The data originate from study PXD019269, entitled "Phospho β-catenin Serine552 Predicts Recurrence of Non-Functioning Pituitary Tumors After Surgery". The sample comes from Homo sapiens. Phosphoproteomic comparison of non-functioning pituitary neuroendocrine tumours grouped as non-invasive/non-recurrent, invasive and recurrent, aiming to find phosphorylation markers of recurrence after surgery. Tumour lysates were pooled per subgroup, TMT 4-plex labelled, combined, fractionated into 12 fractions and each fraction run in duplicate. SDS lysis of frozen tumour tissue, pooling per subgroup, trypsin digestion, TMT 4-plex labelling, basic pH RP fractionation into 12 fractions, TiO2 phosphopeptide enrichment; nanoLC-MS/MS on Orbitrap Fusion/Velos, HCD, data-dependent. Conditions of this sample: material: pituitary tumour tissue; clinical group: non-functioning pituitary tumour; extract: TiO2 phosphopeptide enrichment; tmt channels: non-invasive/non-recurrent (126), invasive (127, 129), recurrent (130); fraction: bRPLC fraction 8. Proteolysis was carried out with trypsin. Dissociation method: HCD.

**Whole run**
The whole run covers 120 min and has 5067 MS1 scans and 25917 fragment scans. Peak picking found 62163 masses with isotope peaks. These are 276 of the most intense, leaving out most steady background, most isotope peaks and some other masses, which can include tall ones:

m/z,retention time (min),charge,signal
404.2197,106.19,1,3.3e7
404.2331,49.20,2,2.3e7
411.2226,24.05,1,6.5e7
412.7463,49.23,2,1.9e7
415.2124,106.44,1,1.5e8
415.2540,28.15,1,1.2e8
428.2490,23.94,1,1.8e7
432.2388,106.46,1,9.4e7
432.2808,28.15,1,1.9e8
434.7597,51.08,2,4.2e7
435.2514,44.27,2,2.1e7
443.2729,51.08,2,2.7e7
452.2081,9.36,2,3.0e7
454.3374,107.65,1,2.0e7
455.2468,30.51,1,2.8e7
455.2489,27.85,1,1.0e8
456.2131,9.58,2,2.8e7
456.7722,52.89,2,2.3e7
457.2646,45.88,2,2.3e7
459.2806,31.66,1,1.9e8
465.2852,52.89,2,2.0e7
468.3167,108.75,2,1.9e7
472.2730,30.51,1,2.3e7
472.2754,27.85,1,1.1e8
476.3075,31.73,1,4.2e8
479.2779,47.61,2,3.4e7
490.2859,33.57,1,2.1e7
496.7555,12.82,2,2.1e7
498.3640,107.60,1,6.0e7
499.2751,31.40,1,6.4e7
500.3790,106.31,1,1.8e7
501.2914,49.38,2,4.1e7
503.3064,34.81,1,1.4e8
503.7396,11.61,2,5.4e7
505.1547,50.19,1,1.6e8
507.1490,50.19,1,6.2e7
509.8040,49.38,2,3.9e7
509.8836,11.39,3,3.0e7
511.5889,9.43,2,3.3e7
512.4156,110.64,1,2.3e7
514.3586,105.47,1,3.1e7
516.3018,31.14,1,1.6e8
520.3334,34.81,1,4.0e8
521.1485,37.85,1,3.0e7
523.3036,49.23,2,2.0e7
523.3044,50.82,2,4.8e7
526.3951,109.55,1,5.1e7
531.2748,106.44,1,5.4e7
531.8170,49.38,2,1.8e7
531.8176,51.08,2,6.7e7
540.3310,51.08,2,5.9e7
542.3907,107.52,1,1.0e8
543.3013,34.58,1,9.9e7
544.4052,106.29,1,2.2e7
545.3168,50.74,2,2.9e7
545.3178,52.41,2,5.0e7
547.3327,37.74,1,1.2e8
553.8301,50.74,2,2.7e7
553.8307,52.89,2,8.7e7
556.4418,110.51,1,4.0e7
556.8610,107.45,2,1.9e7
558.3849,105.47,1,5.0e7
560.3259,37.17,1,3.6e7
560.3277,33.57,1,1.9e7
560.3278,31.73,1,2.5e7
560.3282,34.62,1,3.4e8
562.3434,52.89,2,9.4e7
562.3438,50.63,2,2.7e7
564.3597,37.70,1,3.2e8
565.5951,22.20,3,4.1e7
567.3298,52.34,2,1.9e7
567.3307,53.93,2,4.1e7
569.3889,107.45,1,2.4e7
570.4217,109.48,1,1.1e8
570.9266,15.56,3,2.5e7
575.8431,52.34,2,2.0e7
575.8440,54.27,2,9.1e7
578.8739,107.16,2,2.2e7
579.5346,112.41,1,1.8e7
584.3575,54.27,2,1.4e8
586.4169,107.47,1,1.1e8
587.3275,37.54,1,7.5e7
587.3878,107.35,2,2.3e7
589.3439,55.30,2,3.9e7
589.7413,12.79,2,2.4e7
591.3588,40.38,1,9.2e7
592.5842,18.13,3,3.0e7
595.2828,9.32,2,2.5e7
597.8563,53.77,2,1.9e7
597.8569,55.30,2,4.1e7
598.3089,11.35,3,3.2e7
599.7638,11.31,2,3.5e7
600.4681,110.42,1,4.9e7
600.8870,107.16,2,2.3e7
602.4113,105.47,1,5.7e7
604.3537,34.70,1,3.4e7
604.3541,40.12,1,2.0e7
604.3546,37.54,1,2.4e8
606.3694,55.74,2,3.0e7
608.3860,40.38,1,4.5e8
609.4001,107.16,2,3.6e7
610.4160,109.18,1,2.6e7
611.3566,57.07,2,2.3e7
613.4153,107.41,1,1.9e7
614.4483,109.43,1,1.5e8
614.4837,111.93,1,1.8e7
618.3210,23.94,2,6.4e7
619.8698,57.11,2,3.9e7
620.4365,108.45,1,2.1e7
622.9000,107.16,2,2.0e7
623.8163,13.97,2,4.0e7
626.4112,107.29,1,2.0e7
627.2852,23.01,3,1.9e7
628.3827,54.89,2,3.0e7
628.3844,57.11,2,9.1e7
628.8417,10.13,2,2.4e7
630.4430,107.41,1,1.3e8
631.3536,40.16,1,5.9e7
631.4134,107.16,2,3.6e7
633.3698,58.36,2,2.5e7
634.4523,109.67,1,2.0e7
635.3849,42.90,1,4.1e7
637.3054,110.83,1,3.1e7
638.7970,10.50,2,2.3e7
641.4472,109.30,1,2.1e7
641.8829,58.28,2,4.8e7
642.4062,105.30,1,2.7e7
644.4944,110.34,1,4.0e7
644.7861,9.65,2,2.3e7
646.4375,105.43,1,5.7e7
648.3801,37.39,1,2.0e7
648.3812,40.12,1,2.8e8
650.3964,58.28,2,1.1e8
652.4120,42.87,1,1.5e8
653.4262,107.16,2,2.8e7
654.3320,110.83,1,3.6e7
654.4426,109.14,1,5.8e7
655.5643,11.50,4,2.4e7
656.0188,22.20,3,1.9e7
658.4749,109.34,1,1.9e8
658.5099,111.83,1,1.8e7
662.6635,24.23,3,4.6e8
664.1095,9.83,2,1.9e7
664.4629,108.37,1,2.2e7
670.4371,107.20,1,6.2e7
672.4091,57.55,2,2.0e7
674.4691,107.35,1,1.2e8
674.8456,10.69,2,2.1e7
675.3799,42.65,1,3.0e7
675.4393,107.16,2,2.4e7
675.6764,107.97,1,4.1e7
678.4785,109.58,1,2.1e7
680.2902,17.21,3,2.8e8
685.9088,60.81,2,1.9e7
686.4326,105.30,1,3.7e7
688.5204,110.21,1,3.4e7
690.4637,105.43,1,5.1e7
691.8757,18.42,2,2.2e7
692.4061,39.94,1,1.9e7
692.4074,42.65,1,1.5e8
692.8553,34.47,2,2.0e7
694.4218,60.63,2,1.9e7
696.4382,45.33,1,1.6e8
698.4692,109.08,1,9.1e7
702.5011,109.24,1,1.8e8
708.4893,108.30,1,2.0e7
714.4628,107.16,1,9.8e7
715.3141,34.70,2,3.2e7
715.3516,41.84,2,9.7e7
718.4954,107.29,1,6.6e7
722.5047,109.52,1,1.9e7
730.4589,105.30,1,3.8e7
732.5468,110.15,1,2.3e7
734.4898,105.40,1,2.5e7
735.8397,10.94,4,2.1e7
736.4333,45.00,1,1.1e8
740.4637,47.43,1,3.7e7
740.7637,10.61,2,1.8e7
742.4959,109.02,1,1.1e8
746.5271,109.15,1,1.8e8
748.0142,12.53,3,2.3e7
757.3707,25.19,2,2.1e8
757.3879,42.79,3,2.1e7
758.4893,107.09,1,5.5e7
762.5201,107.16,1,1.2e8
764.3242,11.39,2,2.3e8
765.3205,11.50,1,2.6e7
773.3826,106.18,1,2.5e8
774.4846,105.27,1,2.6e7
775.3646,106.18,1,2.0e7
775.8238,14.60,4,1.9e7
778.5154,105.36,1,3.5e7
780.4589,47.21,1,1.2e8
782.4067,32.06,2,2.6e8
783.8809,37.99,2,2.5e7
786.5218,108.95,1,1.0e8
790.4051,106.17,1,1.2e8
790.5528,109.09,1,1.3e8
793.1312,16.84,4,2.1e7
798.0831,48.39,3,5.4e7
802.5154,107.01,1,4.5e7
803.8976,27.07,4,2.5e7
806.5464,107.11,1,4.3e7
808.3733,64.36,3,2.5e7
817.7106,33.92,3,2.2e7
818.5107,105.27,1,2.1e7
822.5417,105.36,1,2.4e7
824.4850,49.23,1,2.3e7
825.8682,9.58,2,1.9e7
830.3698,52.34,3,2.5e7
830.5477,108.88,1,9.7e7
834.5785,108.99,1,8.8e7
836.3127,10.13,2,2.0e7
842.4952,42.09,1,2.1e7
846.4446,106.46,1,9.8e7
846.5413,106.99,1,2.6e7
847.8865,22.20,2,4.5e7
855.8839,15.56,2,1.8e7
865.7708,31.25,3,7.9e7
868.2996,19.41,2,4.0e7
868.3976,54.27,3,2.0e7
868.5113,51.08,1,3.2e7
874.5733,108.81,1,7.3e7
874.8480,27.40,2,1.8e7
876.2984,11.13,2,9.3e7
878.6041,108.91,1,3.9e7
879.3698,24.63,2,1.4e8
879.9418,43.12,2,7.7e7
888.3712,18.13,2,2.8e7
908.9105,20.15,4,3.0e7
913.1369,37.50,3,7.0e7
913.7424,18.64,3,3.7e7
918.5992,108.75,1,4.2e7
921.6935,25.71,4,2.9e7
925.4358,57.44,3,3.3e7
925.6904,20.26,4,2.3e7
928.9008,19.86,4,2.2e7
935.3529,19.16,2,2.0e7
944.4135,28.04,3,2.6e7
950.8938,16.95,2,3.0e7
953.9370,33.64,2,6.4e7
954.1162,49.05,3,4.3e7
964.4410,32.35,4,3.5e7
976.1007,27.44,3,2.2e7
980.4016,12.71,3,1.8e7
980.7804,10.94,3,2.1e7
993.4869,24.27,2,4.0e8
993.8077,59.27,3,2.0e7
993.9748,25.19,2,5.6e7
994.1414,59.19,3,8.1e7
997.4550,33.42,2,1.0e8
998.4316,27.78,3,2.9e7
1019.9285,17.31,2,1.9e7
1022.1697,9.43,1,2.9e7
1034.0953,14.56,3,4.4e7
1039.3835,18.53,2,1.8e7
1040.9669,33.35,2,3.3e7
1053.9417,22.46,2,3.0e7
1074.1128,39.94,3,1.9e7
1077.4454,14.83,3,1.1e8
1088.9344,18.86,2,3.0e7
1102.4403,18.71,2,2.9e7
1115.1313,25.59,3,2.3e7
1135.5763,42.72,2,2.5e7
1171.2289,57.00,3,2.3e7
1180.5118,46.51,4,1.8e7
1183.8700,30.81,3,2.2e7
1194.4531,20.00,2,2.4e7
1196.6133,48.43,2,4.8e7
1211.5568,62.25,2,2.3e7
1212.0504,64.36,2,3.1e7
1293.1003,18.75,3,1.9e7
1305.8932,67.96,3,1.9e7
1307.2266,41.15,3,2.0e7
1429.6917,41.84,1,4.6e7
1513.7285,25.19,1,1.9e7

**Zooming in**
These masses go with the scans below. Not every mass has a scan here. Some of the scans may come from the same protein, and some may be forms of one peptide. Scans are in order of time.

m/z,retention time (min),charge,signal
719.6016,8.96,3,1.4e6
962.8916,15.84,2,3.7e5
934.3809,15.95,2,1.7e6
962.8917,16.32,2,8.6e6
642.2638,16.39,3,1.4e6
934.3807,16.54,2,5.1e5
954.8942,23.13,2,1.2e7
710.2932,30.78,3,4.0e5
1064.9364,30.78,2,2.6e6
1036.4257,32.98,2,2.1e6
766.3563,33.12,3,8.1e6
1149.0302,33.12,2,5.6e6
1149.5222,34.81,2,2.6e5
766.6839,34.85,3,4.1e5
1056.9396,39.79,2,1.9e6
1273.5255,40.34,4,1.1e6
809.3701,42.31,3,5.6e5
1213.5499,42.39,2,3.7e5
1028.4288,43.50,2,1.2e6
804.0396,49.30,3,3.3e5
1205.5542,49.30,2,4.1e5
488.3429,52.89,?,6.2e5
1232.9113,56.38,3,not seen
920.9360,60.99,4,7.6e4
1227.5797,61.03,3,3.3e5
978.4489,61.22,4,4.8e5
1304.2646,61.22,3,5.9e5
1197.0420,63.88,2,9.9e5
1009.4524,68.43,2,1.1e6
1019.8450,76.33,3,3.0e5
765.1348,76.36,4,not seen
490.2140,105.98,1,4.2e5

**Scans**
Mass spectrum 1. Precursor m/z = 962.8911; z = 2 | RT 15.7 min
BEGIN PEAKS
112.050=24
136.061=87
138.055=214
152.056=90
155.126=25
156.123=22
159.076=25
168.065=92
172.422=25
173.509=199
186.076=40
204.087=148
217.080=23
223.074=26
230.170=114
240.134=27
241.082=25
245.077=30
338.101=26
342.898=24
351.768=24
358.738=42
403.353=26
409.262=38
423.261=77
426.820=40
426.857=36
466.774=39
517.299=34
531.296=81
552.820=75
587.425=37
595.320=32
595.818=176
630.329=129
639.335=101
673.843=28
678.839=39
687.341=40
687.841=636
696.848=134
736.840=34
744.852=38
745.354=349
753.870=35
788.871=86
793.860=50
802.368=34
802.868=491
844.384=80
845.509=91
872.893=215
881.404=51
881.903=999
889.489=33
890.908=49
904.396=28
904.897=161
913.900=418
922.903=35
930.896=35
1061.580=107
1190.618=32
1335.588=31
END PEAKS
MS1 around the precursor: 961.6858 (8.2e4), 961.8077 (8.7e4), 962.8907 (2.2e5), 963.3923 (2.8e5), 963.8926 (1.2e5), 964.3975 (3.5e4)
Ranked matches:
  (tmt)-K(tmt)EESEES(ph)DDDM(ox)G [0.99]
Assignments: y2-CH4SO = 159.076; y2 = 223.074; whole tag = 230.170; y3 = 338.101; b1 = 587.425; b6++ = 595.818; b7-H3PO4++ = 630.329; b8-H3PO4++ = 687.841; b8++ = 736.840; b9-H3PO4++ = 745.354; b10-H3PO4++ = 802.868; b3 = 845.509; parent-H3PO4++ = 913.900; b5 = 1061.580; b6 = 1190.618

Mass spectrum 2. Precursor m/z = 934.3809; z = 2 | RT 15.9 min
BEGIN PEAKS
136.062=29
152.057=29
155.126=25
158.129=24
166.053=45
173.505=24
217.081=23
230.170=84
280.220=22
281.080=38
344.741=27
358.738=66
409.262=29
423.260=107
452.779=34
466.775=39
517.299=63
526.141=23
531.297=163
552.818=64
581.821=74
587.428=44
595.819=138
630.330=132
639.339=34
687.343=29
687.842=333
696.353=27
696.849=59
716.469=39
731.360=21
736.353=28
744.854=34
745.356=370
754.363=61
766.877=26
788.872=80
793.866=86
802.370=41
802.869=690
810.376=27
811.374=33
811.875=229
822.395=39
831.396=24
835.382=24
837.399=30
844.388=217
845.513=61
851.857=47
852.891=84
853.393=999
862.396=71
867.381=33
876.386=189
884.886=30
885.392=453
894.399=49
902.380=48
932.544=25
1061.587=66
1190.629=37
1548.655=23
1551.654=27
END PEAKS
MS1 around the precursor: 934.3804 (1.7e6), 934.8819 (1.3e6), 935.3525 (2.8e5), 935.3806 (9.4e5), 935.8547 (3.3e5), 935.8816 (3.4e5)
Relative to scan 1, the neutral mass is about 57.02 Da lighter. The peaks in common include that scan's b1, b3, b5, b6 and b6++. Shifted by that mass: scan 1's y2 to 166.053 (y1 here), y3 to 281.080 (y2 here).
Ranked matches:
  (tmt)-K(tmt)EESEES(ph)DDDM(ox) [0.99]
Assignments: y1 = 166.053; y2-CH4SO = 217.081; whole tag = 230.170; y2 = 281.080; b5++ = 531.297; b1 = 587.428; b6++ = 595.819; b7-H3PO4++ = 630.330; b8-H3PO4++ = 687.842; b2 = 716.469; b9-H3PO4++ = 745.356; b10-H3PO4++ = 802.869; b3 = 845.513; b10++ = 851.857; parent-H3PO4++ = 885.392; parent-CH4SO++ = 902.380; b4 = 932.544; b5 = 1061.587; b6 = 1190.629

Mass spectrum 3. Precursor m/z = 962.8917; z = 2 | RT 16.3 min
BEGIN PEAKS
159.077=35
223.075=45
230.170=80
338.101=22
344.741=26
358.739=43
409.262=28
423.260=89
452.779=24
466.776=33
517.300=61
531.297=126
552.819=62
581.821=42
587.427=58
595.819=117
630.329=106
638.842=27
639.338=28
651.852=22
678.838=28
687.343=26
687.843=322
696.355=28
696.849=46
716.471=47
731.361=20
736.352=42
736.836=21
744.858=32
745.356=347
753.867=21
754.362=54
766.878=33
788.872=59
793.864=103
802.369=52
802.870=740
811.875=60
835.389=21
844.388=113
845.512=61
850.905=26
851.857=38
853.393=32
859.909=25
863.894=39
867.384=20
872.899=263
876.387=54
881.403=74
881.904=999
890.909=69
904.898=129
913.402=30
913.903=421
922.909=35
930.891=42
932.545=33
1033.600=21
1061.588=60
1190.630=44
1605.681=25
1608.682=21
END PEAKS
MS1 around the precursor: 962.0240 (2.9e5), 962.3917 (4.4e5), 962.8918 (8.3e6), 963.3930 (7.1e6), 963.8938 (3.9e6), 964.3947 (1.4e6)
Same precursor as scan 1. Recurring here: that scan's b1, b3, b5, b6, b6++, b8++, y2 and y3.
Ranked matches:
  (tmt)-K(tmt)EESEES(ph)DDDM(ox)G [0.99]
Assignments: y2-CH4SO = 159.077; y2 = 223.075; whole tag = 230.170; y3 = 338.101; b1 = 587.427; b6++ = 595.819; b7-H3PO4++ = 630.329; b8-H3PO4++ = 687.843; b2 = 716.471; b8++ = 736.836; b9-H3PO4++ = 745.356; b10-H3PO4++ = 802.870; b3 = 845.512; b10++ = 851.857; b11-H3PO4++ = 876.387; parent-H3PO4++ = 913.903; parent-CH4SO++ = 930.891; b4 = 932.545; b5 = 1061.588; b6 = 1190.630

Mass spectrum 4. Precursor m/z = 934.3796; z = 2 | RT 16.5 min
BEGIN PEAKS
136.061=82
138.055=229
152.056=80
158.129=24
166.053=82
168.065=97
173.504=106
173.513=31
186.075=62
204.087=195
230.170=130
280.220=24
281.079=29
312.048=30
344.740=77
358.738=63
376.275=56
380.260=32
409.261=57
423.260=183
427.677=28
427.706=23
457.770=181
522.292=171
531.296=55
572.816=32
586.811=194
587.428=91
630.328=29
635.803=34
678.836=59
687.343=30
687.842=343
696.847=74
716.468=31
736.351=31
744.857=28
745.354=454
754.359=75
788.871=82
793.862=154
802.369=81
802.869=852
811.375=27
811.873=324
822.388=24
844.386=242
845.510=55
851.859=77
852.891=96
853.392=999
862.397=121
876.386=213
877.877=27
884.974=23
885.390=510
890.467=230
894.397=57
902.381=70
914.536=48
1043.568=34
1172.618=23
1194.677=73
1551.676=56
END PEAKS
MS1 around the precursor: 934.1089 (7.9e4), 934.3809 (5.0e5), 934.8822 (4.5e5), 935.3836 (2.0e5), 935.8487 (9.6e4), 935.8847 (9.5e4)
The same precursor as scan 2. A modification may sit on another residue here, which would move the fragments between the two sites. The peaks in common include that scan's b1, b2, b3, b10++, y1 and y2.
Ranked matches:
  (tmt)-K(tmt)EES(ph)EESDDDM(ox) [0.99]
Assignments: y1 = 166.053; whole tag = 230.170; y2 = 281.079; b5-H3PO4++ = 522.292; b6-H3PO4++ = 586.811; b1 = 587.428; b7-H3PO4++ = 630.328; b6++ = 635.803; b8-H3PO4++ = 687.842; b2 = 716.468; b9-H3PO4++ = 745.354; b10-H3PO4++ = 802.869; b3 = 845.510; b10++ = 851.859; parent-H3PO4++ = 885.390; parent-CH4SO++ = 902.381; b4-H3PO4 = 914.536; b5-H3PO4 = 1043.568; b6-H3PO4 = 1172.618

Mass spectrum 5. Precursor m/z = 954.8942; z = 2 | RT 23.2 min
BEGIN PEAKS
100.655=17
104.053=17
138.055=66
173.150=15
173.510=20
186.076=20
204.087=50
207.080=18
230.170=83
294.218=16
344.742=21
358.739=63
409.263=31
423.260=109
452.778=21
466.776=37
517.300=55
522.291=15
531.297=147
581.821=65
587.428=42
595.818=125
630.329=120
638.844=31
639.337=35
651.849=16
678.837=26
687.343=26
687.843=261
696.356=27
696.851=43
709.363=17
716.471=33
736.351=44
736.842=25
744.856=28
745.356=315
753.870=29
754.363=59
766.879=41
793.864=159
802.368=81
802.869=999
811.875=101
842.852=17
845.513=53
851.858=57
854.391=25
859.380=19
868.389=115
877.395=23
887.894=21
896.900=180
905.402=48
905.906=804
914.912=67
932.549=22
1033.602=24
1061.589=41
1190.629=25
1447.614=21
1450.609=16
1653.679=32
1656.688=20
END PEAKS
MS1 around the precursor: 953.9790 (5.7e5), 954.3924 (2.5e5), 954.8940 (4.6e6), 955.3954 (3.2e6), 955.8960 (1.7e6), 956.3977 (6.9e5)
Against scan 1, this peptide measures about 15.99 Da lighter. Shared peaks include scan 1's b1, b3, b5, b6 and b6++. Moved by the same mass: that scan's y2 to 207.080.
Ranked matches:
  (tmt)-K(tmt)EESEES(ph)DDDMG [0.99]
Assignments: M immonium = 104.053; y2 = 207.080; whole tag = 230.170; b1 = 587.428; b6++ = 595.818; b7-H3PO4++ = 630.329; b8-H3PO4++ = 687.843; b2 = 716.471; b9-H3PO4++ = 745.356; b10-H3PO4++ = 802.869; b10-H2O++ = 842.852; b3 = 845.513; b10++ = 851.858; b11-H3PO4++ = 868.389; parent-H3PO4++ = 905.906; b4 = 932.549; b5 = 1061.589; b6 = 1190.629

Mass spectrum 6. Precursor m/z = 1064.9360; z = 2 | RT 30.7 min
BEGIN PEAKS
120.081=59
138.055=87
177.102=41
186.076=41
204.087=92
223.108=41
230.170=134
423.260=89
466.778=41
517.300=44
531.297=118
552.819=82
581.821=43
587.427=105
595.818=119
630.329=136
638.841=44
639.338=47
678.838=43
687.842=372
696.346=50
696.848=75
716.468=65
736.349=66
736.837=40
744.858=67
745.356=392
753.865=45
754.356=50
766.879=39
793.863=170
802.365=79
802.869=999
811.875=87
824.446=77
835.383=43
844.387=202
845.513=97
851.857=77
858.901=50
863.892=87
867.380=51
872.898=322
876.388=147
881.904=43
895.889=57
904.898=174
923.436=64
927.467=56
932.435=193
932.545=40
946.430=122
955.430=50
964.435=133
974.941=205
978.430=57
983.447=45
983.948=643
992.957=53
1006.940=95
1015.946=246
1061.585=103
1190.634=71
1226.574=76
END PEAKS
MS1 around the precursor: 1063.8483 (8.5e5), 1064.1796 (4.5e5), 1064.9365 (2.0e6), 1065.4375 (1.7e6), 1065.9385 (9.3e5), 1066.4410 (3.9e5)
Against scan 3, the neutral mass is about 204.09 Da heavier. Shared peaks include that scan's b1, b2, b3, b4, b5, b6, b8++ and b10++.
Ranked matches:
  (tmt)-K(tmt)EESEES(ph)DDDM(ox)GFG [0.99]
Assignments: F immonium = 120.081; y2 = 223.108; whole tag = 230.170; b1 = 587.427; b7-H3PO4++ = 630.329; b8-H3PO4++ = 687.842; b2 = 716.468; b8++ = 736.837; b9-H3PO4++ = 745.356; b10-H3PO4++ = 802.869; b3 = 845.513; b10++ = 851.857; b11-H3PO4++ = 876.388; b12-H3PO4++ = 904.898; b4 = 932.545; b13-H3PO4++ = 978.430; parent-H3PO4++ = 1015.946; b5 = 1061.585; b6 = 1190.634

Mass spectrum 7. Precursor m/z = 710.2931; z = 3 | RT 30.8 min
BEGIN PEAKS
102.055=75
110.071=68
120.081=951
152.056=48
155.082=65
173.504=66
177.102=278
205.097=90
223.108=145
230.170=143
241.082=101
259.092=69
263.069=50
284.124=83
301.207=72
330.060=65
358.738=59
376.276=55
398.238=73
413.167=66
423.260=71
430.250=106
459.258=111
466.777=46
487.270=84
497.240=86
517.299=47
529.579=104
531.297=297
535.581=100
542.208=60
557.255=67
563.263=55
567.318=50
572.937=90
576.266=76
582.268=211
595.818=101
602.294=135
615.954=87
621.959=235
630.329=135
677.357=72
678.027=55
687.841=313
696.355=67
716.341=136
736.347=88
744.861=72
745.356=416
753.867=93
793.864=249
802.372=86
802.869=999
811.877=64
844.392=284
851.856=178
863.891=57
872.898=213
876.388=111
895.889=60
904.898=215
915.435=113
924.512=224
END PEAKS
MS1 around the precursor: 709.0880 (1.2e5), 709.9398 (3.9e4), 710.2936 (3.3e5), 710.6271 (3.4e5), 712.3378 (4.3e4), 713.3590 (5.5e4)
Relative to scan 2, this peptide measures about 261.11 Da heavier. Shared peaks include scan 2's b5++, b6++ and b10++.
Ranked matches:
  (tmt)-K(tmt)EESEES(ph)DDDM(ox)GFG [0.99]
Assignments: E immonium = 102.055; F immonium = 120.081; y2-H2O = 205.097; y2 = 223.108; whole tag = 230.170; int EE-H2O = 241.082; int EE = 259.092; int DM(ox) = 263.069; b2++ = 358.738; b3++ = 423.260; b4++ = 466.777; b5++ = 531.297; b6++ = 595.818; b7-H3PO4++ = 630.329; b8-H3PO4++ = 687.841; b9-H3PO4++ = 745.356; b10-H3PO4++ = 802.869; b10++ = 851.856; b11-H3PO4++ = 876.388; b12-H3PO4++ = 904.898

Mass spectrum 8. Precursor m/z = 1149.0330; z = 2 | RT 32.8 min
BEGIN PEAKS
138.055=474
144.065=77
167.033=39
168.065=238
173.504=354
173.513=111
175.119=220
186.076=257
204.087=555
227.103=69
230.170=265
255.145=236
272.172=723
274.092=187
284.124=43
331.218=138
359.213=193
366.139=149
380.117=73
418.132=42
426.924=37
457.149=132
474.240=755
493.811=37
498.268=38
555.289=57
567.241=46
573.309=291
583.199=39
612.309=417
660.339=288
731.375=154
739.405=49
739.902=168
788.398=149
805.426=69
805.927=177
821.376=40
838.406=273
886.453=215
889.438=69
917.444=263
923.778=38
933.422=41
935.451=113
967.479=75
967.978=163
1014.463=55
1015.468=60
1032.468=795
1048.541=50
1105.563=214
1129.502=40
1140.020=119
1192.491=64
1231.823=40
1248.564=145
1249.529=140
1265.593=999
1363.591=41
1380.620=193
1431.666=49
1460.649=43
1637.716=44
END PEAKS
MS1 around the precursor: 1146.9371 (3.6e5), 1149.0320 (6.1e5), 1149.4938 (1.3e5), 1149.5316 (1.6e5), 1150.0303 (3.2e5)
Ranked matches:
  (tmt)-EDVSAGEDC(cam)GPLPEGGPEPR [0.99]
Assignments: y1 = 175.119; int PE = 227.103; whole tag = 230.170; y2-NH3 = 255.145; y2 = 272.172; int PEG = 284.124; a1 = 331.218; b1 = 359.213; b2 = 474.240; y4 = 498.268; y5 = 555.289; int PEGGPE = 567.241; b3 = 573.309; y6 = 612.309; b4 = 660.339; b5 = 731.375; b6 = 788.398; y8-NH3 = 821.376; y8 = 838.406; b7 = 917.444; b8-H2O = 1014.463; b8-H2O iso1 = 1015.468; b8 = 1032.468; y10 = 1048.541; y11 = 1105.563; parent-H2O++ = 1140.020; b9 = 1192.491; y12-NH3 = 1248.564; b10 = 1249.529; y12 = 1265.593; y13-NH3 = 1363.591; y13 = 1380.620; y16 = 1637.716

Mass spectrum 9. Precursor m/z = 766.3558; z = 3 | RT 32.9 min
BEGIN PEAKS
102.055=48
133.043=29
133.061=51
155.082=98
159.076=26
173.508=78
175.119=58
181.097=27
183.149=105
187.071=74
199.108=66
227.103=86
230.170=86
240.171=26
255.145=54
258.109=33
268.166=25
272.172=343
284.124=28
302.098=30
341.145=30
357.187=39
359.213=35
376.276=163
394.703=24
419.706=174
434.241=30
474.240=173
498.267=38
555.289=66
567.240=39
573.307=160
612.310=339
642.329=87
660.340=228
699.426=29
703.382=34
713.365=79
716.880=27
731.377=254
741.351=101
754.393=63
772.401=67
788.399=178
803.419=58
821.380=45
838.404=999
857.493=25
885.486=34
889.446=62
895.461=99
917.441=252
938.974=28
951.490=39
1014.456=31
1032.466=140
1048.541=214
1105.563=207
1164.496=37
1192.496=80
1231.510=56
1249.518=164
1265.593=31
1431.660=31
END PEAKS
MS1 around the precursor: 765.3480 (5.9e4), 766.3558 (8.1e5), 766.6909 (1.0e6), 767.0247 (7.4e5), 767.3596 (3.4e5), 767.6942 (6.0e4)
The same neutral mass as scan 8, in a different charge state and at about the same time. Recurring here: that scan's y2, y4, y5, y6, y8, y10, y11 and y12.
Ranked matches:
  (tmt)-EDVSAGEDC(cam)GPLPEGGPEPR [0.99]
Assignments: E immonium = 102.055; C(cam) immonium = 133.043; int GP = 155.082; int SA = 159.076; y1 = 175.119; int GE = 187.071; int PE-CO = 199.108; int PE = 227.103; whole tag = 230.170; y2-NH3 = 255.145; int AGE = 258.109; int GPL = 268.166; y2 = 272.172; int PEG = 284.124; int GED = 302.098; int PEGG = 341.145; b1 = 359.213; y8++ = 419.706; b2 = 474.240; y4 = 498.267; y5 = 555.289; int PEGGPE = 567.240; b3 = 573.307; y6 = 612.310; b4-H2O = 642.329; b4 = 660.340; a5 = 703.382; b5-H2O = 713.365; b5 = 731.377; y7 = 741.351; b6 = 788.399; y8-NH3 = 821.380; y8 = 838.404; a7 = 889.446; b7 = 917.441; y9 = 951.490; b8-H2O = 1014.456; b8 = 1032.466; y10 = 1048.541; y11 = 1105.563; a9 = 1164.496; b9 = 1192.496; b10-H2O = 1231.510; b10 = 1249.518; y12 = 1265.593

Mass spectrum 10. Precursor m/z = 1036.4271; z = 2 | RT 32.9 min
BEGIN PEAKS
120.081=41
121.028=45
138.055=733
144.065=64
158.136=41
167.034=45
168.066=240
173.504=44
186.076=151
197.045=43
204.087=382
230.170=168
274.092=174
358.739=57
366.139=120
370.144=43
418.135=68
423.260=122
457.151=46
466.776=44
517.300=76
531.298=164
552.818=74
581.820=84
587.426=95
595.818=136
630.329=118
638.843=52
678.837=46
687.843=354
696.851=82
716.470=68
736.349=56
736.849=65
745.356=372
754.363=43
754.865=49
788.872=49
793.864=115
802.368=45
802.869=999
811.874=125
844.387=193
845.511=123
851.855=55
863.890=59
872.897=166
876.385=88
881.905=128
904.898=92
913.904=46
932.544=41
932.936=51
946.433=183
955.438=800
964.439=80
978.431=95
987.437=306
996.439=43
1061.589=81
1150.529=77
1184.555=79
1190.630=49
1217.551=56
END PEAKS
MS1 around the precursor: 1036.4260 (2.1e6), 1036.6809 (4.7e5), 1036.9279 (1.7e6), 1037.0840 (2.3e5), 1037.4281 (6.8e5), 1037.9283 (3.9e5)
Against scan 6, the neutral mass is about 57.02 Da lighter. Recurring here: scan 6's b1, b2, b3, b4, b5, b6 and b10++.
Ranked matches:
  (tmt)-K(tmt)EESEES(ph)DDDM(ox)GF [0.99]
Assignments: F immonium = 120.081; whole tag = 230.170; y3 = 370.144; b1 = 587.426; b6++ = 595.818; b7-H3PO4++ = 630.329; b8-H3PO4++ = 687.843; b2 = 716.470; b9-H3PO4++ = 745.356; b10-H3PO4++ = 802.869; b3 = 845.511; b10++ = 851.855; b11-H3PO4++ = 876.385; b12-H3PO4++ = 904.898; b4 = 932.544; parent-H3PO4++ = 987.437; b5 = 1061.589; b6 = 1190.630

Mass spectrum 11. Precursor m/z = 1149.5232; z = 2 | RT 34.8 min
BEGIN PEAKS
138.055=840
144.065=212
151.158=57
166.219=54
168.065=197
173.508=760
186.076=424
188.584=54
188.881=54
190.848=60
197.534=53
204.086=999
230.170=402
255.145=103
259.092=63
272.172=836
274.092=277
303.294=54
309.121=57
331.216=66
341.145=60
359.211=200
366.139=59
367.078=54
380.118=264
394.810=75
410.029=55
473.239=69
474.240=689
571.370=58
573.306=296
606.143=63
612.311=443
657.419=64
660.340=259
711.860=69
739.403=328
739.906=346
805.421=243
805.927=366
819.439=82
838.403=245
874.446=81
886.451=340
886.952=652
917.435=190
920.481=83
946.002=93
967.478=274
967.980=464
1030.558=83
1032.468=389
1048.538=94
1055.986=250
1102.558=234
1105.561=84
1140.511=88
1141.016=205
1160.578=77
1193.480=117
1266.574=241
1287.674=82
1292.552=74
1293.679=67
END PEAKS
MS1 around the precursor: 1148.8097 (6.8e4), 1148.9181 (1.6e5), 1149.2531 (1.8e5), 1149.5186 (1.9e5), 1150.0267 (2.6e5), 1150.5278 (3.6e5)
Ranked matches:
  (tmt)-EDVSAGEDC(cam)GPLPEGGPEPR isolated at M+1 [0.90]
Assignments: whole tag = 230.170; y2-NH3 = 255.145; y2 = 272.172; a1 = 331.216; int PEGG = 341.145; b1 = 359.211; b2 = 474.240; b3 = 573.306; y6 = 612.311; b4 = 660.340; y8 = 838.403; b7 = 917.435; b8 = 1032.468; y10 = 1048.538; y11 = 1105.561; parent-NH3++ = 1140.511; parent-NH3++ iso1 = 1141.016

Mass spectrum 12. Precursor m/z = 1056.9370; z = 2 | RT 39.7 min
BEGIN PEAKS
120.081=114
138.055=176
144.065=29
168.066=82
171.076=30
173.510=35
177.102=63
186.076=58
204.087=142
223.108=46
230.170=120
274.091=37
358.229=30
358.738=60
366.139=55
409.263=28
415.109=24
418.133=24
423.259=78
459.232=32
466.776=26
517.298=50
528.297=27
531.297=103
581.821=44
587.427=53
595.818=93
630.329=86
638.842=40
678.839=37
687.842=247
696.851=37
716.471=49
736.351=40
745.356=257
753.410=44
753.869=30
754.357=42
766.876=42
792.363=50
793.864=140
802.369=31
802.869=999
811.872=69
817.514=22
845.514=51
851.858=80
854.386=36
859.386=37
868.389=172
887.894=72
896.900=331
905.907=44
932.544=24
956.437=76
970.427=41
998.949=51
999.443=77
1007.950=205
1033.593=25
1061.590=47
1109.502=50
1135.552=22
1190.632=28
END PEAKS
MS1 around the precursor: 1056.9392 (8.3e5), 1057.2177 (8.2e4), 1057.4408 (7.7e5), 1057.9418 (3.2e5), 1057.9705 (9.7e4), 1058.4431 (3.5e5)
Against scan 6, the neutral mass is about 16.00 Da lighter. Shared peaks include that scan's b1, b2, b3, b4, b5, b6, b10++ and y2.
Ranked matches:
  (tmt)-K(tmt)EESEES(ph)DDDMGFG [0.99]
Assignments: F immonium = 120.081; y2 = 223.108; whole tag = 230.170; b1 = 587.427; b7-H3PO4++ = 630.329; b8-H3PO4++ = 687.842; b2 = 716.471; b9-H3PO4++ = 745.356; b10-H3PO4++ = 802.869; a3 = 817.514; b3 = 845.514; b10++ = 851.858; b11-H3PO4++ = 868.389; b12-H3PO4++ = 896.900; b4 = 932.544; b13-H3PO4++ = 970.427; parent-H3PO4++ = 1007.950; a5 = 1033.593; b5 = 1061.590; b6 = 1190.632

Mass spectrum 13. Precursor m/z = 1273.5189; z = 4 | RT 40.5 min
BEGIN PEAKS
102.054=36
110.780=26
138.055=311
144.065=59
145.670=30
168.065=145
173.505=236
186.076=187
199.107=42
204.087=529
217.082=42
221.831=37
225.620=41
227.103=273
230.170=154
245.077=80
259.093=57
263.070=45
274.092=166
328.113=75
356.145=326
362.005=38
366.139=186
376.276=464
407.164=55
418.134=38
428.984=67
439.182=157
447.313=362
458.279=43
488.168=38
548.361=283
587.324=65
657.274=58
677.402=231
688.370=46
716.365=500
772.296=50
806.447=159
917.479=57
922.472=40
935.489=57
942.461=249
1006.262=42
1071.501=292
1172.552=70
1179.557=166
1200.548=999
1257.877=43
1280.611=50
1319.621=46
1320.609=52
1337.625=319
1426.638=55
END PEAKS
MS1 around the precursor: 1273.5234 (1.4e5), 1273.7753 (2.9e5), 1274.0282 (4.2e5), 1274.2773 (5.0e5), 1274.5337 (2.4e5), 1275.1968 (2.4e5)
Ranked matches:
  (tmt)-VEEEPEEEPEETAEDTTEDTEQDEDEEM(ox)DVGTDEEEETAK(tmt) [0.90]
Assignments: E immonium = 102.054; int EP-CO = 199.107; int DT = 217.082; int EP = 227.103; whole tag = 230.170; int ED = 245.077; int EE = 259.093; int M(ox)D = 263.070; int EEP = 356.145; y1 = 376.276; y2 = 447.313; b2 = 458.279; y3 = 548.361; b3 = 587.324; int PEETAE = 657.274; y4 = 677.402; a4 = 688.370; b4 = 716.365; y5 = 806.447; y6-H2O = 917.479; y6 = 935.489; b6 = 942.461; b7 = 1071.501; a8 = 1172.552; y8 = 1179.557; b8 = 1200.548; y9 = 1280.611; y10-H2O = 1319.621; y10-NH3 = 1320.609; y10 = 1337.625; b10 = 1426.638

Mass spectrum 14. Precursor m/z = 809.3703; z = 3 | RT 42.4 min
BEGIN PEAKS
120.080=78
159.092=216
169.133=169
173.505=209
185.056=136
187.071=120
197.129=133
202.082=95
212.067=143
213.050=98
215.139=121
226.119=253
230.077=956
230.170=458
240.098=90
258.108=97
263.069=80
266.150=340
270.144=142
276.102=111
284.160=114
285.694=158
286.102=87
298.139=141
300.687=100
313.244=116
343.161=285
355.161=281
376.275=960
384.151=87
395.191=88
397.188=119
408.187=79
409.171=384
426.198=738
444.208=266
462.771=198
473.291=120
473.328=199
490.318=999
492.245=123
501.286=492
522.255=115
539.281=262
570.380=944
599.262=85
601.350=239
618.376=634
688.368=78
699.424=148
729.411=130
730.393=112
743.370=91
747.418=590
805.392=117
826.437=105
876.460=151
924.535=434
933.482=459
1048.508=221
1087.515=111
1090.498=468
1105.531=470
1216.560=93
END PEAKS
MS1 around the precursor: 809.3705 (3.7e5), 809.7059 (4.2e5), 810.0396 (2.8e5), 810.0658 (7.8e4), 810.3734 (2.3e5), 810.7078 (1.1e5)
Ranked matches:
  DNLTLWTSDM(ox)QGDGEEQNK(tmt) [0.98]
Assignments: W immonium = 159.092; int GE = 187.071; int LT-H2O = 197.129; a2 = 202.082; b2-H2O = 212.067; b2-NH3 = 213.050; int LT = 215.139; b2 = 230.077; whole tag = 230.170; int EQ-H2O = 240.098; int EQ = 258.108; int DM(ox) = 263.069; int M(ox)Q = 276.102; b3 = 343.161; y1 = 376.275; b4-H2O = 426.198; b4 = 444.208; y2-NH3 = 473.291; y2 = 490.318; b5-H2O = 539.281; y3-NH3 = 601.350; y3 = 618.376; y4-H2O = 729.411; y4-NH3 = 730.393; b6 = 743.370; y4 = 747.418; y5 = 876.460; y6 = 933.482; y7 = 1048.508; y8-H2O = 1087.515; y17-NH3++ = 1090.498; y8 = 1105.531; y9-NH3 = 1216.560

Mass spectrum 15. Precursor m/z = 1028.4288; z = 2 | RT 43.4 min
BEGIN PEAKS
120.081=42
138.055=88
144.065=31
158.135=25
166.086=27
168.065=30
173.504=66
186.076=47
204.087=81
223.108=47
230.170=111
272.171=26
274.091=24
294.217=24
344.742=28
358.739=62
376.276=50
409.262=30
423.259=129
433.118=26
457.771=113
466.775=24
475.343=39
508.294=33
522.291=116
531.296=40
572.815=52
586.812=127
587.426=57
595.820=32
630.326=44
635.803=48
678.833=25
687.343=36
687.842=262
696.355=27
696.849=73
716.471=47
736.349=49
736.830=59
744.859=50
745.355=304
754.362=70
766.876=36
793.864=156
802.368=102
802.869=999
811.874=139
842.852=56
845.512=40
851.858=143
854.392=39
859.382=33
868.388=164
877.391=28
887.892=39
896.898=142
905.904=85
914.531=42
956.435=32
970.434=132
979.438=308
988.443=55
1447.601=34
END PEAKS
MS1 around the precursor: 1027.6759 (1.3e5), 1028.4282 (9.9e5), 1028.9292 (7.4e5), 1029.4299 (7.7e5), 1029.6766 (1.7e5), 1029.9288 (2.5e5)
Relative to scan 10, the neutral mass is about 16.00 Da lighter. Shared peaks include scan 10's b1, b2, b3 and b10++.
Ranked matches:
  (tmt)-K(tmt)EES(ph)EESDDDMGF [0.98]
Assignments: F immonium = 120.081; y1 = 166.086; y2 = 223.108; whole tag = 230.170; int SDDD = 433.118; b6-H3PO4++ = 586.812; b1 = 587.426; b7-H3PO4++ = 630.326; b6++ = 635.803; b8-H3PO4++ = 687.842; b2 = 716.471; b8++ = 736.830; b9-H3PO4++ = 745.355; b10-H3PO4++ = 802.869; b10-H2O++ = 842.852; b3 = 845.512; b10++ = 851.858; b11-H3PO4++ = 868.388; b12-H3PO4++ = 896.898; b4-H3PO4 = 914.531; parent-H3PO4++ = 979.438

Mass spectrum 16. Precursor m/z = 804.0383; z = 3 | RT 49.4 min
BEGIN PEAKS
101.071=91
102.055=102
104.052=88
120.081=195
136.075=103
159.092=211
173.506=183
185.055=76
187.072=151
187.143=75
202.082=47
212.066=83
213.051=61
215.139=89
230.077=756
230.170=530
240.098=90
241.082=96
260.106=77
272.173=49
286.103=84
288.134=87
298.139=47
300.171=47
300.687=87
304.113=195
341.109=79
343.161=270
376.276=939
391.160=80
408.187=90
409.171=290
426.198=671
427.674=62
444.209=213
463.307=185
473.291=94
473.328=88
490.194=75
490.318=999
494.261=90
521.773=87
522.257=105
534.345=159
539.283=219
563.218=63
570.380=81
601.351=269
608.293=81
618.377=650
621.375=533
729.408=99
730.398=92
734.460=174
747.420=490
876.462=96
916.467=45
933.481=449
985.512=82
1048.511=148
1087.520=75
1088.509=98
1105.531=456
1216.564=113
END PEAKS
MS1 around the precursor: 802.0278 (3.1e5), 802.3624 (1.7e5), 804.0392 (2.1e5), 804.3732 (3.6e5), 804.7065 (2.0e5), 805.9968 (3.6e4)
Against scan 14, this peptide measures about 16.00 Da lighter. Recurring here: scan 14's y1, y2, y3, y4, y5, y6, y7 and y8.
Ranked matches:
  DNLTLWTSDMQGDGEEQNK(tmt) [0.99]
Assignments: Q immonium = 101.071; E immonium = 102.055; M immonium = 104.052; W immonium = 159.092; int GE = 187.072; int LT-CO = 187.143; a2 = 202.082; b2-H2O = 212.066; b2-NH3 = 213.051; int LT = 215.139; b2 = 230.077; whole tag = 230.170; int MQ = 260.106; int TSD-H2O = 286.103; int WT = 288.134; int LW = 300.171; int TSD = 304.113; b3 = 343.161; y1 = 376.276; b4-H2O = 426.198; b4 = 444.209; y2-NH3 = 473.291; int WTSD = 490.194; y2 = 490.318; b5-H2O = 539.283; y3-NH3 = 601.351; y9-H2O++ = 608.293; y3 = 618.377; y4-H2O = 729.408; y4-NH3 = 730.398; y4 = 747.420; y5 = 876.462; y6 = 933.481; y7 = 1048.511; y8-H2O = 1087.520; y8-NH3 = 1088.509; y8 = 1105.531; y9-NH3 = 1216.564

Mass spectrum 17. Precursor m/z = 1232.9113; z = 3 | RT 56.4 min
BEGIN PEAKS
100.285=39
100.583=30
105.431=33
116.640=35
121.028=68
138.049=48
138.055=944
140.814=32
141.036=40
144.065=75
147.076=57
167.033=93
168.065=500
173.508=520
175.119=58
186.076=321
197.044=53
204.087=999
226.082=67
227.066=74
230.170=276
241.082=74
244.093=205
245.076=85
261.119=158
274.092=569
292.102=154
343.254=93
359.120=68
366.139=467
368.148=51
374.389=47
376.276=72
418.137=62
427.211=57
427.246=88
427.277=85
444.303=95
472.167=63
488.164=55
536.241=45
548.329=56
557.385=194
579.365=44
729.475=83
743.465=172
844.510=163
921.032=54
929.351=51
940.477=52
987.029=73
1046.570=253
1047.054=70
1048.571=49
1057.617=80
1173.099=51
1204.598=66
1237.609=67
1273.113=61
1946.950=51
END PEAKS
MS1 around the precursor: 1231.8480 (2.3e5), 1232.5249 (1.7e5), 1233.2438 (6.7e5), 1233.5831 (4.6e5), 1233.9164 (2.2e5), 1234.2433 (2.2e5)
Ranked matches:
  (tmt)-LTLWTSDM(ox)QGDGEEQNK(tmt)EALQDVEDENQ [0.90]
Assignments: y1 = 147.076; whole tag = 230.170; y2-NH3 = 244.093; y2 = 261.119; b1 = 343.254; b2 = 444.303; y4-NH3 = 488.164; b3 = 557.385; b4 = 743.465; b5 = 844.510; b7 = 1046.570; b17++ = 1204.598

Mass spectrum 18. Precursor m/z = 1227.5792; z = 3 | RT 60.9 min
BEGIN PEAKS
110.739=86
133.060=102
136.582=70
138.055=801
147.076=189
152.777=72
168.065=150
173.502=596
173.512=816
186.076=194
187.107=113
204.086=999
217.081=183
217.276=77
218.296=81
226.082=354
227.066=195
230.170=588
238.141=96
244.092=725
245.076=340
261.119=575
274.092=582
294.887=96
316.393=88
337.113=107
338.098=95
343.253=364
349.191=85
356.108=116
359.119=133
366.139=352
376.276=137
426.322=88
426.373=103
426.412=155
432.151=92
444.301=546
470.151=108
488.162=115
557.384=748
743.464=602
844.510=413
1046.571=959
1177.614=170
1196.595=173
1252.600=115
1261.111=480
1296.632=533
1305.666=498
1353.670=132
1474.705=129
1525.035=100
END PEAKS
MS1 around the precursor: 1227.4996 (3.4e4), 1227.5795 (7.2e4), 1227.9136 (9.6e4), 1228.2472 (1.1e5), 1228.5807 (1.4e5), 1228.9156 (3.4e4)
Against scan 17, this peptide measures about 16.00 Da lighter. Shared peaks include scan 17's b1, b2, b3, b4, b5, b7, y1 and y2. Shifted by that mass, divided by the ion's charge: scan 17's b17++ to 1196.595.
Ranked matches:
  (tmt)-LTLWTSDMQGDGEEQNK(tmt)EALQDVEDENQ [0.99]
Assignments: y1 = 147.076; int ED-CO = 217.081; int ED-H2O = 227.066; whole tag = 230.170; y2-NH3 = 244.092; int ED = 245.076; y2 = 261.119; b1 = 343.253; int DEN = 359.119; int DMQG = 432.151; b2 = 444.301; y4-NH3 = 488.162; b3 = 557.384; b4 = 743.464; b5 = 844.510; b7 = 1046.571; b8 = 1177.614; b17++ = 1196.595; b18-NH3++ = 1252.600; b18++ = 1261.111; b19++ = 1296.632; b9 = 1305.666; b22++ = 1474.705

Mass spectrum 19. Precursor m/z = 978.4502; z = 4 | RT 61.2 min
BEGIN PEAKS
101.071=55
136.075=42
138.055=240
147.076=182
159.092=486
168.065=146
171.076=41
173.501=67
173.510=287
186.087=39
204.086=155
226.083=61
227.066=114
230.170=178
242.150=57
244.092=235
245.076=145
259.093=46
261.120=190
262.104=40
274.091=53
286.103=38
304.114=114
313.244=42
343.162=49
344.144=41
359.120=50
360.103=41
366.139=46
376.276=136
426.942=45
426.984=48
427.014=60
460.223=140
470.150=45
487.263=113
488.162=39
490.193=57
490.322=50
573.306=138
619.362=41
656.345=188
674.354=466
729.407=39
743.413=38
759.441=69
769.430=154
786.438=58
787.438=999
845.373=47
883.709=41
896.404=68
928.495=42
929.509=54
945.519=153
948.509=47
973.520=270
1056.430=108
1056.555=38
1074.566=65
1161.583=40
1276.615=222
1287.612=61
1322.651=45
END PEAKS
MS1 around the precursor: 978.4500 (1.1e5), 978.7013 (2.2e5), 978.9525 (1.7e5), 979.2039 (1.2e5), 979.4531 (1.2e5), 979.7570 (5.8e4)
Against scan 18, this peptide measures about 230.06 Da heavier. Shared peaks include that scan's y1 and y2. Moved by the same mass: scan 18's b1 to 573.306 (b3 here), b2 to 674.354 (b4 here), b3 to 787.438 (b5 here), b4 to 973.520 (b6 here), b5 to 1074.566 (b7 here).
Ranked matches:
  (tmt)-DN(deam)LTLWTSDMQGDGEEQNK(tmt)EALQDVEDENQ [0.90]
Assignments: Q immonium = 101.071; y1 = 147.076; W immonium = 159.092; int QG = 186.087; int ED-H2O = 227.066; whole tag = 230.170; int LQ = 242.150; y2-NH3 = 244.092; int ED = 245.076; int EE = 259.093; y2 = 261.120; int TSD-H2O = 286.103; int TSD = 304.114; int QDV = 343.162; int DVE = 344.144; int DEN = 359.120; b2 = 460.223; y4-NH3 = 488.162; int WTSD = 490.193; b3 = 573.306; b4-H2O = 656.345; b4 = 674.354; int EQNK(tmt) = 729.407; a5 = 759.441; b5-H2O = 769.430; b5 = 787.438; a6 = 945.519; b6 = 973.520; b7-H2O = 1056.555; b7 = 1074.566; b9 = 1276.615

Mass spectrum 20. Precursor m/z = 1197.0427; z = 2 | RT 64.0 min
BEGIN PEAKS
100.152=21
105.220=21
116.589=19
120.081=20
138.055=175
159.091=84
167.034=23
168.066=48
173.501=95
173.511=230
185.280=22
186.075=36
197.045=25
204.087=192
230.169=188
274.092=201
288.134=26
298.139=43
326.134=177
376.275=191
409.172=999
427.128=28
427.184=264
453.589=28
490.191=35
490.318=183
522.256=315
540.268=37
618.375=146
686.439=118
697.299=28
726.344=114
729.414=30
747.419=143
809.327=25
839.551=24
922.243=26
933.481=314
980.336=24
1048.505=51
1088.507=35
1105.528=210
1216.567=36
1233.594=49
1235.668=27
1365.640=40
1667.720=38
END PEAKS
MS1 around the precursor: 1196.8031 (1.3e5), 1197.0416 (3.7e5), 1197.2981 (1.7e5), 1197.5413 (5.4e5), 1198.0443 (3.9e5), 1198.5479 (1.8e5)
Ranked matches:
  (tmt)-TLWTS(ph)DM(ox)QGDGEEQNK(tmt) [0.40]
  (tmt)-T(ph)LW(ox)TSDMQGDGEEQNK(tmt) [0.35]
  (tmt)-TLWT(ph)SDM(ox)QGDGEEQNK(tmt) [0.15]
Assignments, assuming the first: W immonium = 159.091; whole tag = 230.169; y1 = 376.275; y2 = 490.318; y3 = 618.375; y4-H2O = 729.414; y4 = 747.419; y6 = 933.481; y7 = 1048.505; y8-NH3 = 1088.507; y8 = 1105.528; y9-NH3 = 1216.567; y9 = 1233.594

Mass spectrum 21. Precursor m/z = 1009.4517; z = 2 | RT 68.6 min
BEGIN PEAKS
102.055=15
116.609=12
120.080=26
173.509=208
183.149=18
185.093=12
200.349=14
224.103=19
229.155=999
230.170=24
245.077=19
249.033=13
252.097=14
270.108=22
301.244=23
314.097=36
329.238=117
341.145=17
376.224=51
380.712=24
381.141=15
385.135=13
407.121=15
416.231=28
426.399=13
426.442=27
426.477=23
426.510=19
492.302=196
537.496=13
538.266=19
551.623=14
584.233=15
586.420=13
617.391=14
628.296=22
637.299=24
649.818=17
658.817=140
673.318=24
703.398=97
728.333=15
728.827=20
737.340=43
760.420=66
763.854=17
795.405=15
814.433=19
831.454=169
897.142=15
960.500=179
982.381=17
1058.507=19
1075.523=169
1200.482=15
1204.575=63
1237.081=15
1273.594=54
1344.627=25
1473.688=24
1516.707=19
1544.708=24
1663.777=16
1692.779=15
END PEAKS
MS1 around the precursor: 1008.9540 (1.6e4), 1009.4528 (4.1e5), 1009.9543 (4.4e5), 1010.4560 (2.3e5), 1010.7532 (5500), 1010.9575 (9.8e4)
Ranked matches:
  (tmt)-VYPNGAEDES(ph)AEAFPL [0.99]
Assignments: E immonium = 102.055; F immonium = 120.080; y2 = 229.155; whole tag = 230.170; int ED = 245.077; a1 = 301.244; b1 = 329.238; y3 = 376.224; b2 = 492.302; int PNGAED = 584.233; b4 = 703.398; b5 = 760.420; b6-NH3 = 814.433; b6 = 831.454; b7 = 960.500; b8-NH3 = 1058.507; b8 = 1075.523; b9 = 1204.575; b10-H3PO4 = 1273.594; b11-H3PO4 = 1344.627; b13-H3PO4 = 1544.708

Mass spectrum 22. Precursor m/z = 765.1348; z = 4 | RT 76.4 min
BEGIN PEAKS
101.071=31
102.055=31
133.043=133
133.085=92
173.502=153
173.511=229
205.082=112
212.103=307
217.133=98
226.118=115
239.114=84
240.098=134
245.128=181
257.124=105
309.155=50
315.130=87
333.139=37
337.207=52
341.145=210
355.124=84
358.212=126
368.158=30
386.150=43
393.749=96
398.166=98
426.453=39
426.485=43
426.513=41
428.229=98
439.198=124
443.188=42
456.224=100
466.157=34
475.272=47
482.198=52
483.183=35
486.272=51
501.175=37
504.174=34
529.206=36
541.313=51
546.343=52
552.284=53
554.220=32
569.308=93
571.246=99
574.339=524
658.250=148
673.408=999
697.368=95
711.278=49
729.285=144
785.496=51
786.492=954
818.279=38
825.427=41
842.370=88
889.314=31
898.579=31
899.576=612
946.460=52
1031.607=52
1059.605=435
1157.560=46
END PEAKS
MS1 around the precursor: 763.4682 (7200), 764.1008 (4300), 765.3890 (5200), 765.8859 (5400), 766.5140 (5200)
Ranked matches:
  (tmt)-GTSVVLIC(cam)PQDGMEAIPNPFIQQQDA [0.90]
Assignments: Q immonium = 101.071; E immonium = 102.055; C(cam) immonium = 133.043; y2 = 205.082; int PN = 212.103; int PF-CO = 217.133; int PQ = 226.118; int PF = 245.128; int QQ = 257.124; int PNP = 309.155; y3-H2O = 315.130; y3 = 333.139; int PQD = 341.145; int PFI = 358.212; int C(cam)PQ = 386.150; int PQDG = 398.166; y4-H2O = 443.188; int PNPF = 456.224; b3 = 475.272; int VLIC(cam) = 486.272; int C(cam)PQD = 501.175; int PQDGM = 529.206; a4 = 546.343; int PNPFI = 569.308; y5-H2O = 571.246; b4 = 574.339; int PQDGME = 658.250; b5 = 673.408; int PNPFIQ = 697.368; b6 = 786.492; b7 = 899.576; y8 = 946.460; a8 = 1031.607; b8 = 1059.605; y10 = 1157.560

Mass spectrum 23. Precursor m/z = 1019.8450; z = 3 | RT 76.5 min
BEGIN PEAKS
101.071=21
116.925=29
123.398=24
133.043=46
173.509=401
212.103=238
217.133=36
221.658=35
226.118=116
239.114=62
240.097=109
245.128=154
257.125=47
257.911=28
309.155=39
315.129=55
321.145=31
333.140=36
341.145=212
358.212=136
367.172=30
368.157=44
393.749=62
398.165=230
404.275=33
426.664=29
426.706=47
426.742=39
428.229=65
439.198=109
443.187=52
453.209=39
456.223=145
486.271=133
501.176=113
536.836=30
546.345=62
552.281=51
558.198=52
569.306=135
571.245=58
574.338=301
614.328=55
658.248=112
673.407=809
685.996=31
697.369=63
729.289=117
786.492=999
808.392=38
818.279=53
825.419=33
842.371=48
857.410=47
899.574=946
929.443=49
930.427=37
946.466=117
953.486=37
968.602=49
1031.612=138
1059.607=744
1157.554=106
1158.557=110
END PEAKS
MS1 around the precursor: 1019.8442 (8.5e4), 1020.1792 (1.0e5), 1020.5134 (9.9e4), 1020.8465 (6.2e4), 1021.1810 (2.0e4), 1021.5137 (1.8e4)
Same neutral mass as scan 22, at another charge and at about the same time. Recurring here: that scan's b4, b5, b6, b7, b8, y3, y8 and y10.
Ranked matches:
  (tmt)-GTSVVLIC(cam)PQDGMEAIPNPFIQQQDA [0.90]
Assignments: Q immonium = 101.071; C(cam) immonium = 133.043; int PN = 212.103; int PF-CO = 217.133; int PQ = 226.118; int PF = 245.128; int QQ = 257.125; int PNP = 309.155; y3-H2O = 315.129; y3 = 333.140; int PQD = 341.145; int PFI = 358.212; int PQDG = 398.165; y4-H2O = 443.187; int PNPF = 456.223; int VLIC(cam) = 486.271; int C(cam)PQD = 501.176; a4 = 546.345; int PNPFI = 569.306; y5-H2O = 571.245; b4 = 574.338; int PFIQQ = 614.328; int PQDGME = 658.248; b5 = 673.407; int PNPFIQ = 697.369; b6 = 786.492; b7 = 899.574; y8-NH3 = 929.443; y8 = 946.466; a8 = 1031.612; b8 = 1059.607; y10 = 1157.554; y10 iso1 = 1158.557

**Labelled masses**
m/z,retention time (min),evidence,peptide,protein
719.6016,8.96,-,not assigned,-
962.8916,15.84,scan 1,(tmt)-K(tmt)EESEES(ph)DDDM(ox)G,RPLP2 (or a close relative)
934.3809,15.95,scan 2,(tmt)-K(tmt)EESEES(ph)DDDM(ox),RPLP2 (or a close relative)
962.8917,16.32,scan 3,(tmt)-K(tmt)EESEES(ph)DDDM(ox)G,RPLP2 (or a close relative)
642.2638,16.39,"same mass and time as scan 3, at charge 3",(tmt)-K(tmt)EESEES(ph)DDDM(ox)G,RPLP2 (or a close relative)
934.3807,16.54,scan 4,(tmt)-K(tmt)EES(ph)EESDDDM(ox),RPLP2 (or a close relative)
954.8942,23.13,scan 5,(tmt)-K(tmt)EESEES(ph)DDDMG,RPLP2 (or a close relative)
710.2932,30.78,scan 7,(tmt)-K(tmt)EESEES(ph)DDDM(ox)GFG,RPLP2 (or a close relative)
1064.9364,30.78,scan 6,(tmt)-K(tmt)EESEES(ph)DDDM(ox)GFG,RPLP2 (or a close relative)
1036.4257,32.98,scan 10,(tmt)-K(tmt)EESEES(ph)DDDM(ox)GF,RPLP2 (or a close relative)
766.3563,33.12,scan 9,(tmt)-EDVSAGEDC(cam)GPLPEGGPEPR,POMC
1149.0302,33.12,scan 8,(tmt)-EDVSAGEDC(cam)GPLPEGGPEPR,POMC
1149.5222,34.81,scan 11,(tmt)-EDVSAGEDC(cam)GPLPEGGPEPR isolated at M+1,POMC
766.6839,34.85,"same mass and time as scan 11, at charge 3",(tmt)-EDVSAGEDC(cam)GPLPEGGPEPR isolated at M+1,POMC
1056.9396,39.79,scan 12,(tmt)-K(tmt)EESEES(ph)DDDMGFG,RPLP2 (or a close relative)
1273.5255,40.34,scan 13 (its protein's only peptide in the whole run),(tmt)-VEEEPEEEPEETAEDTTEDTEQDEDEEM(ox)DVGTDEEEETAK(tmt),HSP90B1 (rests on one peptide)
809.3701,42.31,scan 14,DNLTLWTSDM(ox)QGDGEEQNK(tmt),YWHAE
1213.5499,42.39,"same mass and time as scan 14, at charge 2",DNLTLWTSDM(ox)QGDGEEQNK(tmt),YWHAE
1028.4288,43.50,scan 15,(tmt)-K(tmt)EES(ph)EESDDDMGF,RPLP2 (or a close relative)
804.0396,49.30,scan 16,DNLTLWTSDMQGDGEEQNK(tmt),YWHAE
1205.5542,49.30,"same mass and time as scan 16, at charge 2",DNLTLWTSDMQGDGEEQNK(tmt),YWHAE
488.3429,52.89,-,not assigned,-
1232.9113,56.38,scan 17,(tmt)-LTLWTSDM(ox)QGDGEEQNK(tmt)EALQDVEDENQ,YWHAE
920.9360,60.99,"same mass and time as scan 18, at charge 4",(tmt)-LTLWTSDMQGDGEEQNK(tmt)EALQDVEDENQ,YWHAE
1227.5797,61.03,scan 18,(tmt)-LTLWTSDMQGDGEEQNK(tmt)EALQDVEDENQ,YWHAE
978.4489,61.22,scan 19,(tmt)-DN(deam)LTLWTSDMQGDGEEQNK(tmt)EALQDVEDENQ,YWHAE
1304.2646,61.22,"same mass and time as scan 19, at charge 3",(tmt)-DN(deam)LTLWTSDMQGDGEEQNK(tmt)EALQDVEDENQ,YWHAE
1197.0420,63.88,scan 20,(tmt)-TLWTS(ph)DM(ox)QGDGEEQNK(tmt) (site uncertain),YWHAE
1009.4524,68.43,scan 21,(tmt)-VYPNGAEDES(ph)AEAFPL,POMC
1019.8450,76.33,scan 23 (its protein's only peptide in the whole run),(tmt)-GTSVVLIC(cam)PQDGMEAIPNPFIQQQDA,LSM7 (rests on one peptide)
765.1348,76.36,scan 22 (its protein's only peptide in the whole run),(tmt)-GTSVVLIC(cam)PQDGMEAIPNPFIQQQDA,LSM7 (rests on one peptide)
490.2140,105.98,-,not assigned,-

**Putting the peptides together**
- Scans 1, 2, 3, 4, 5, 6, 7, 10, 12 and 15: 4 peptides of Large ribosomal subunit protein P2 (RPLP2, P05387). These scans cover residues 99-112 of its 115 residues. Each could also come from a close relative.
- Scans 8, 9, 11 and 21: 2 peptides of Pro-opiomelanocortin (POMC, P01189). These scans cover residues 105-124 and 159-174 of its 267 residues.
- Scans 14, 16, 17, 18, 19 and 20: 4 peptides of 14-3-3 protein epsilon (YWHAE, P62258). These scans cover residues 226-255 of its 255 residues.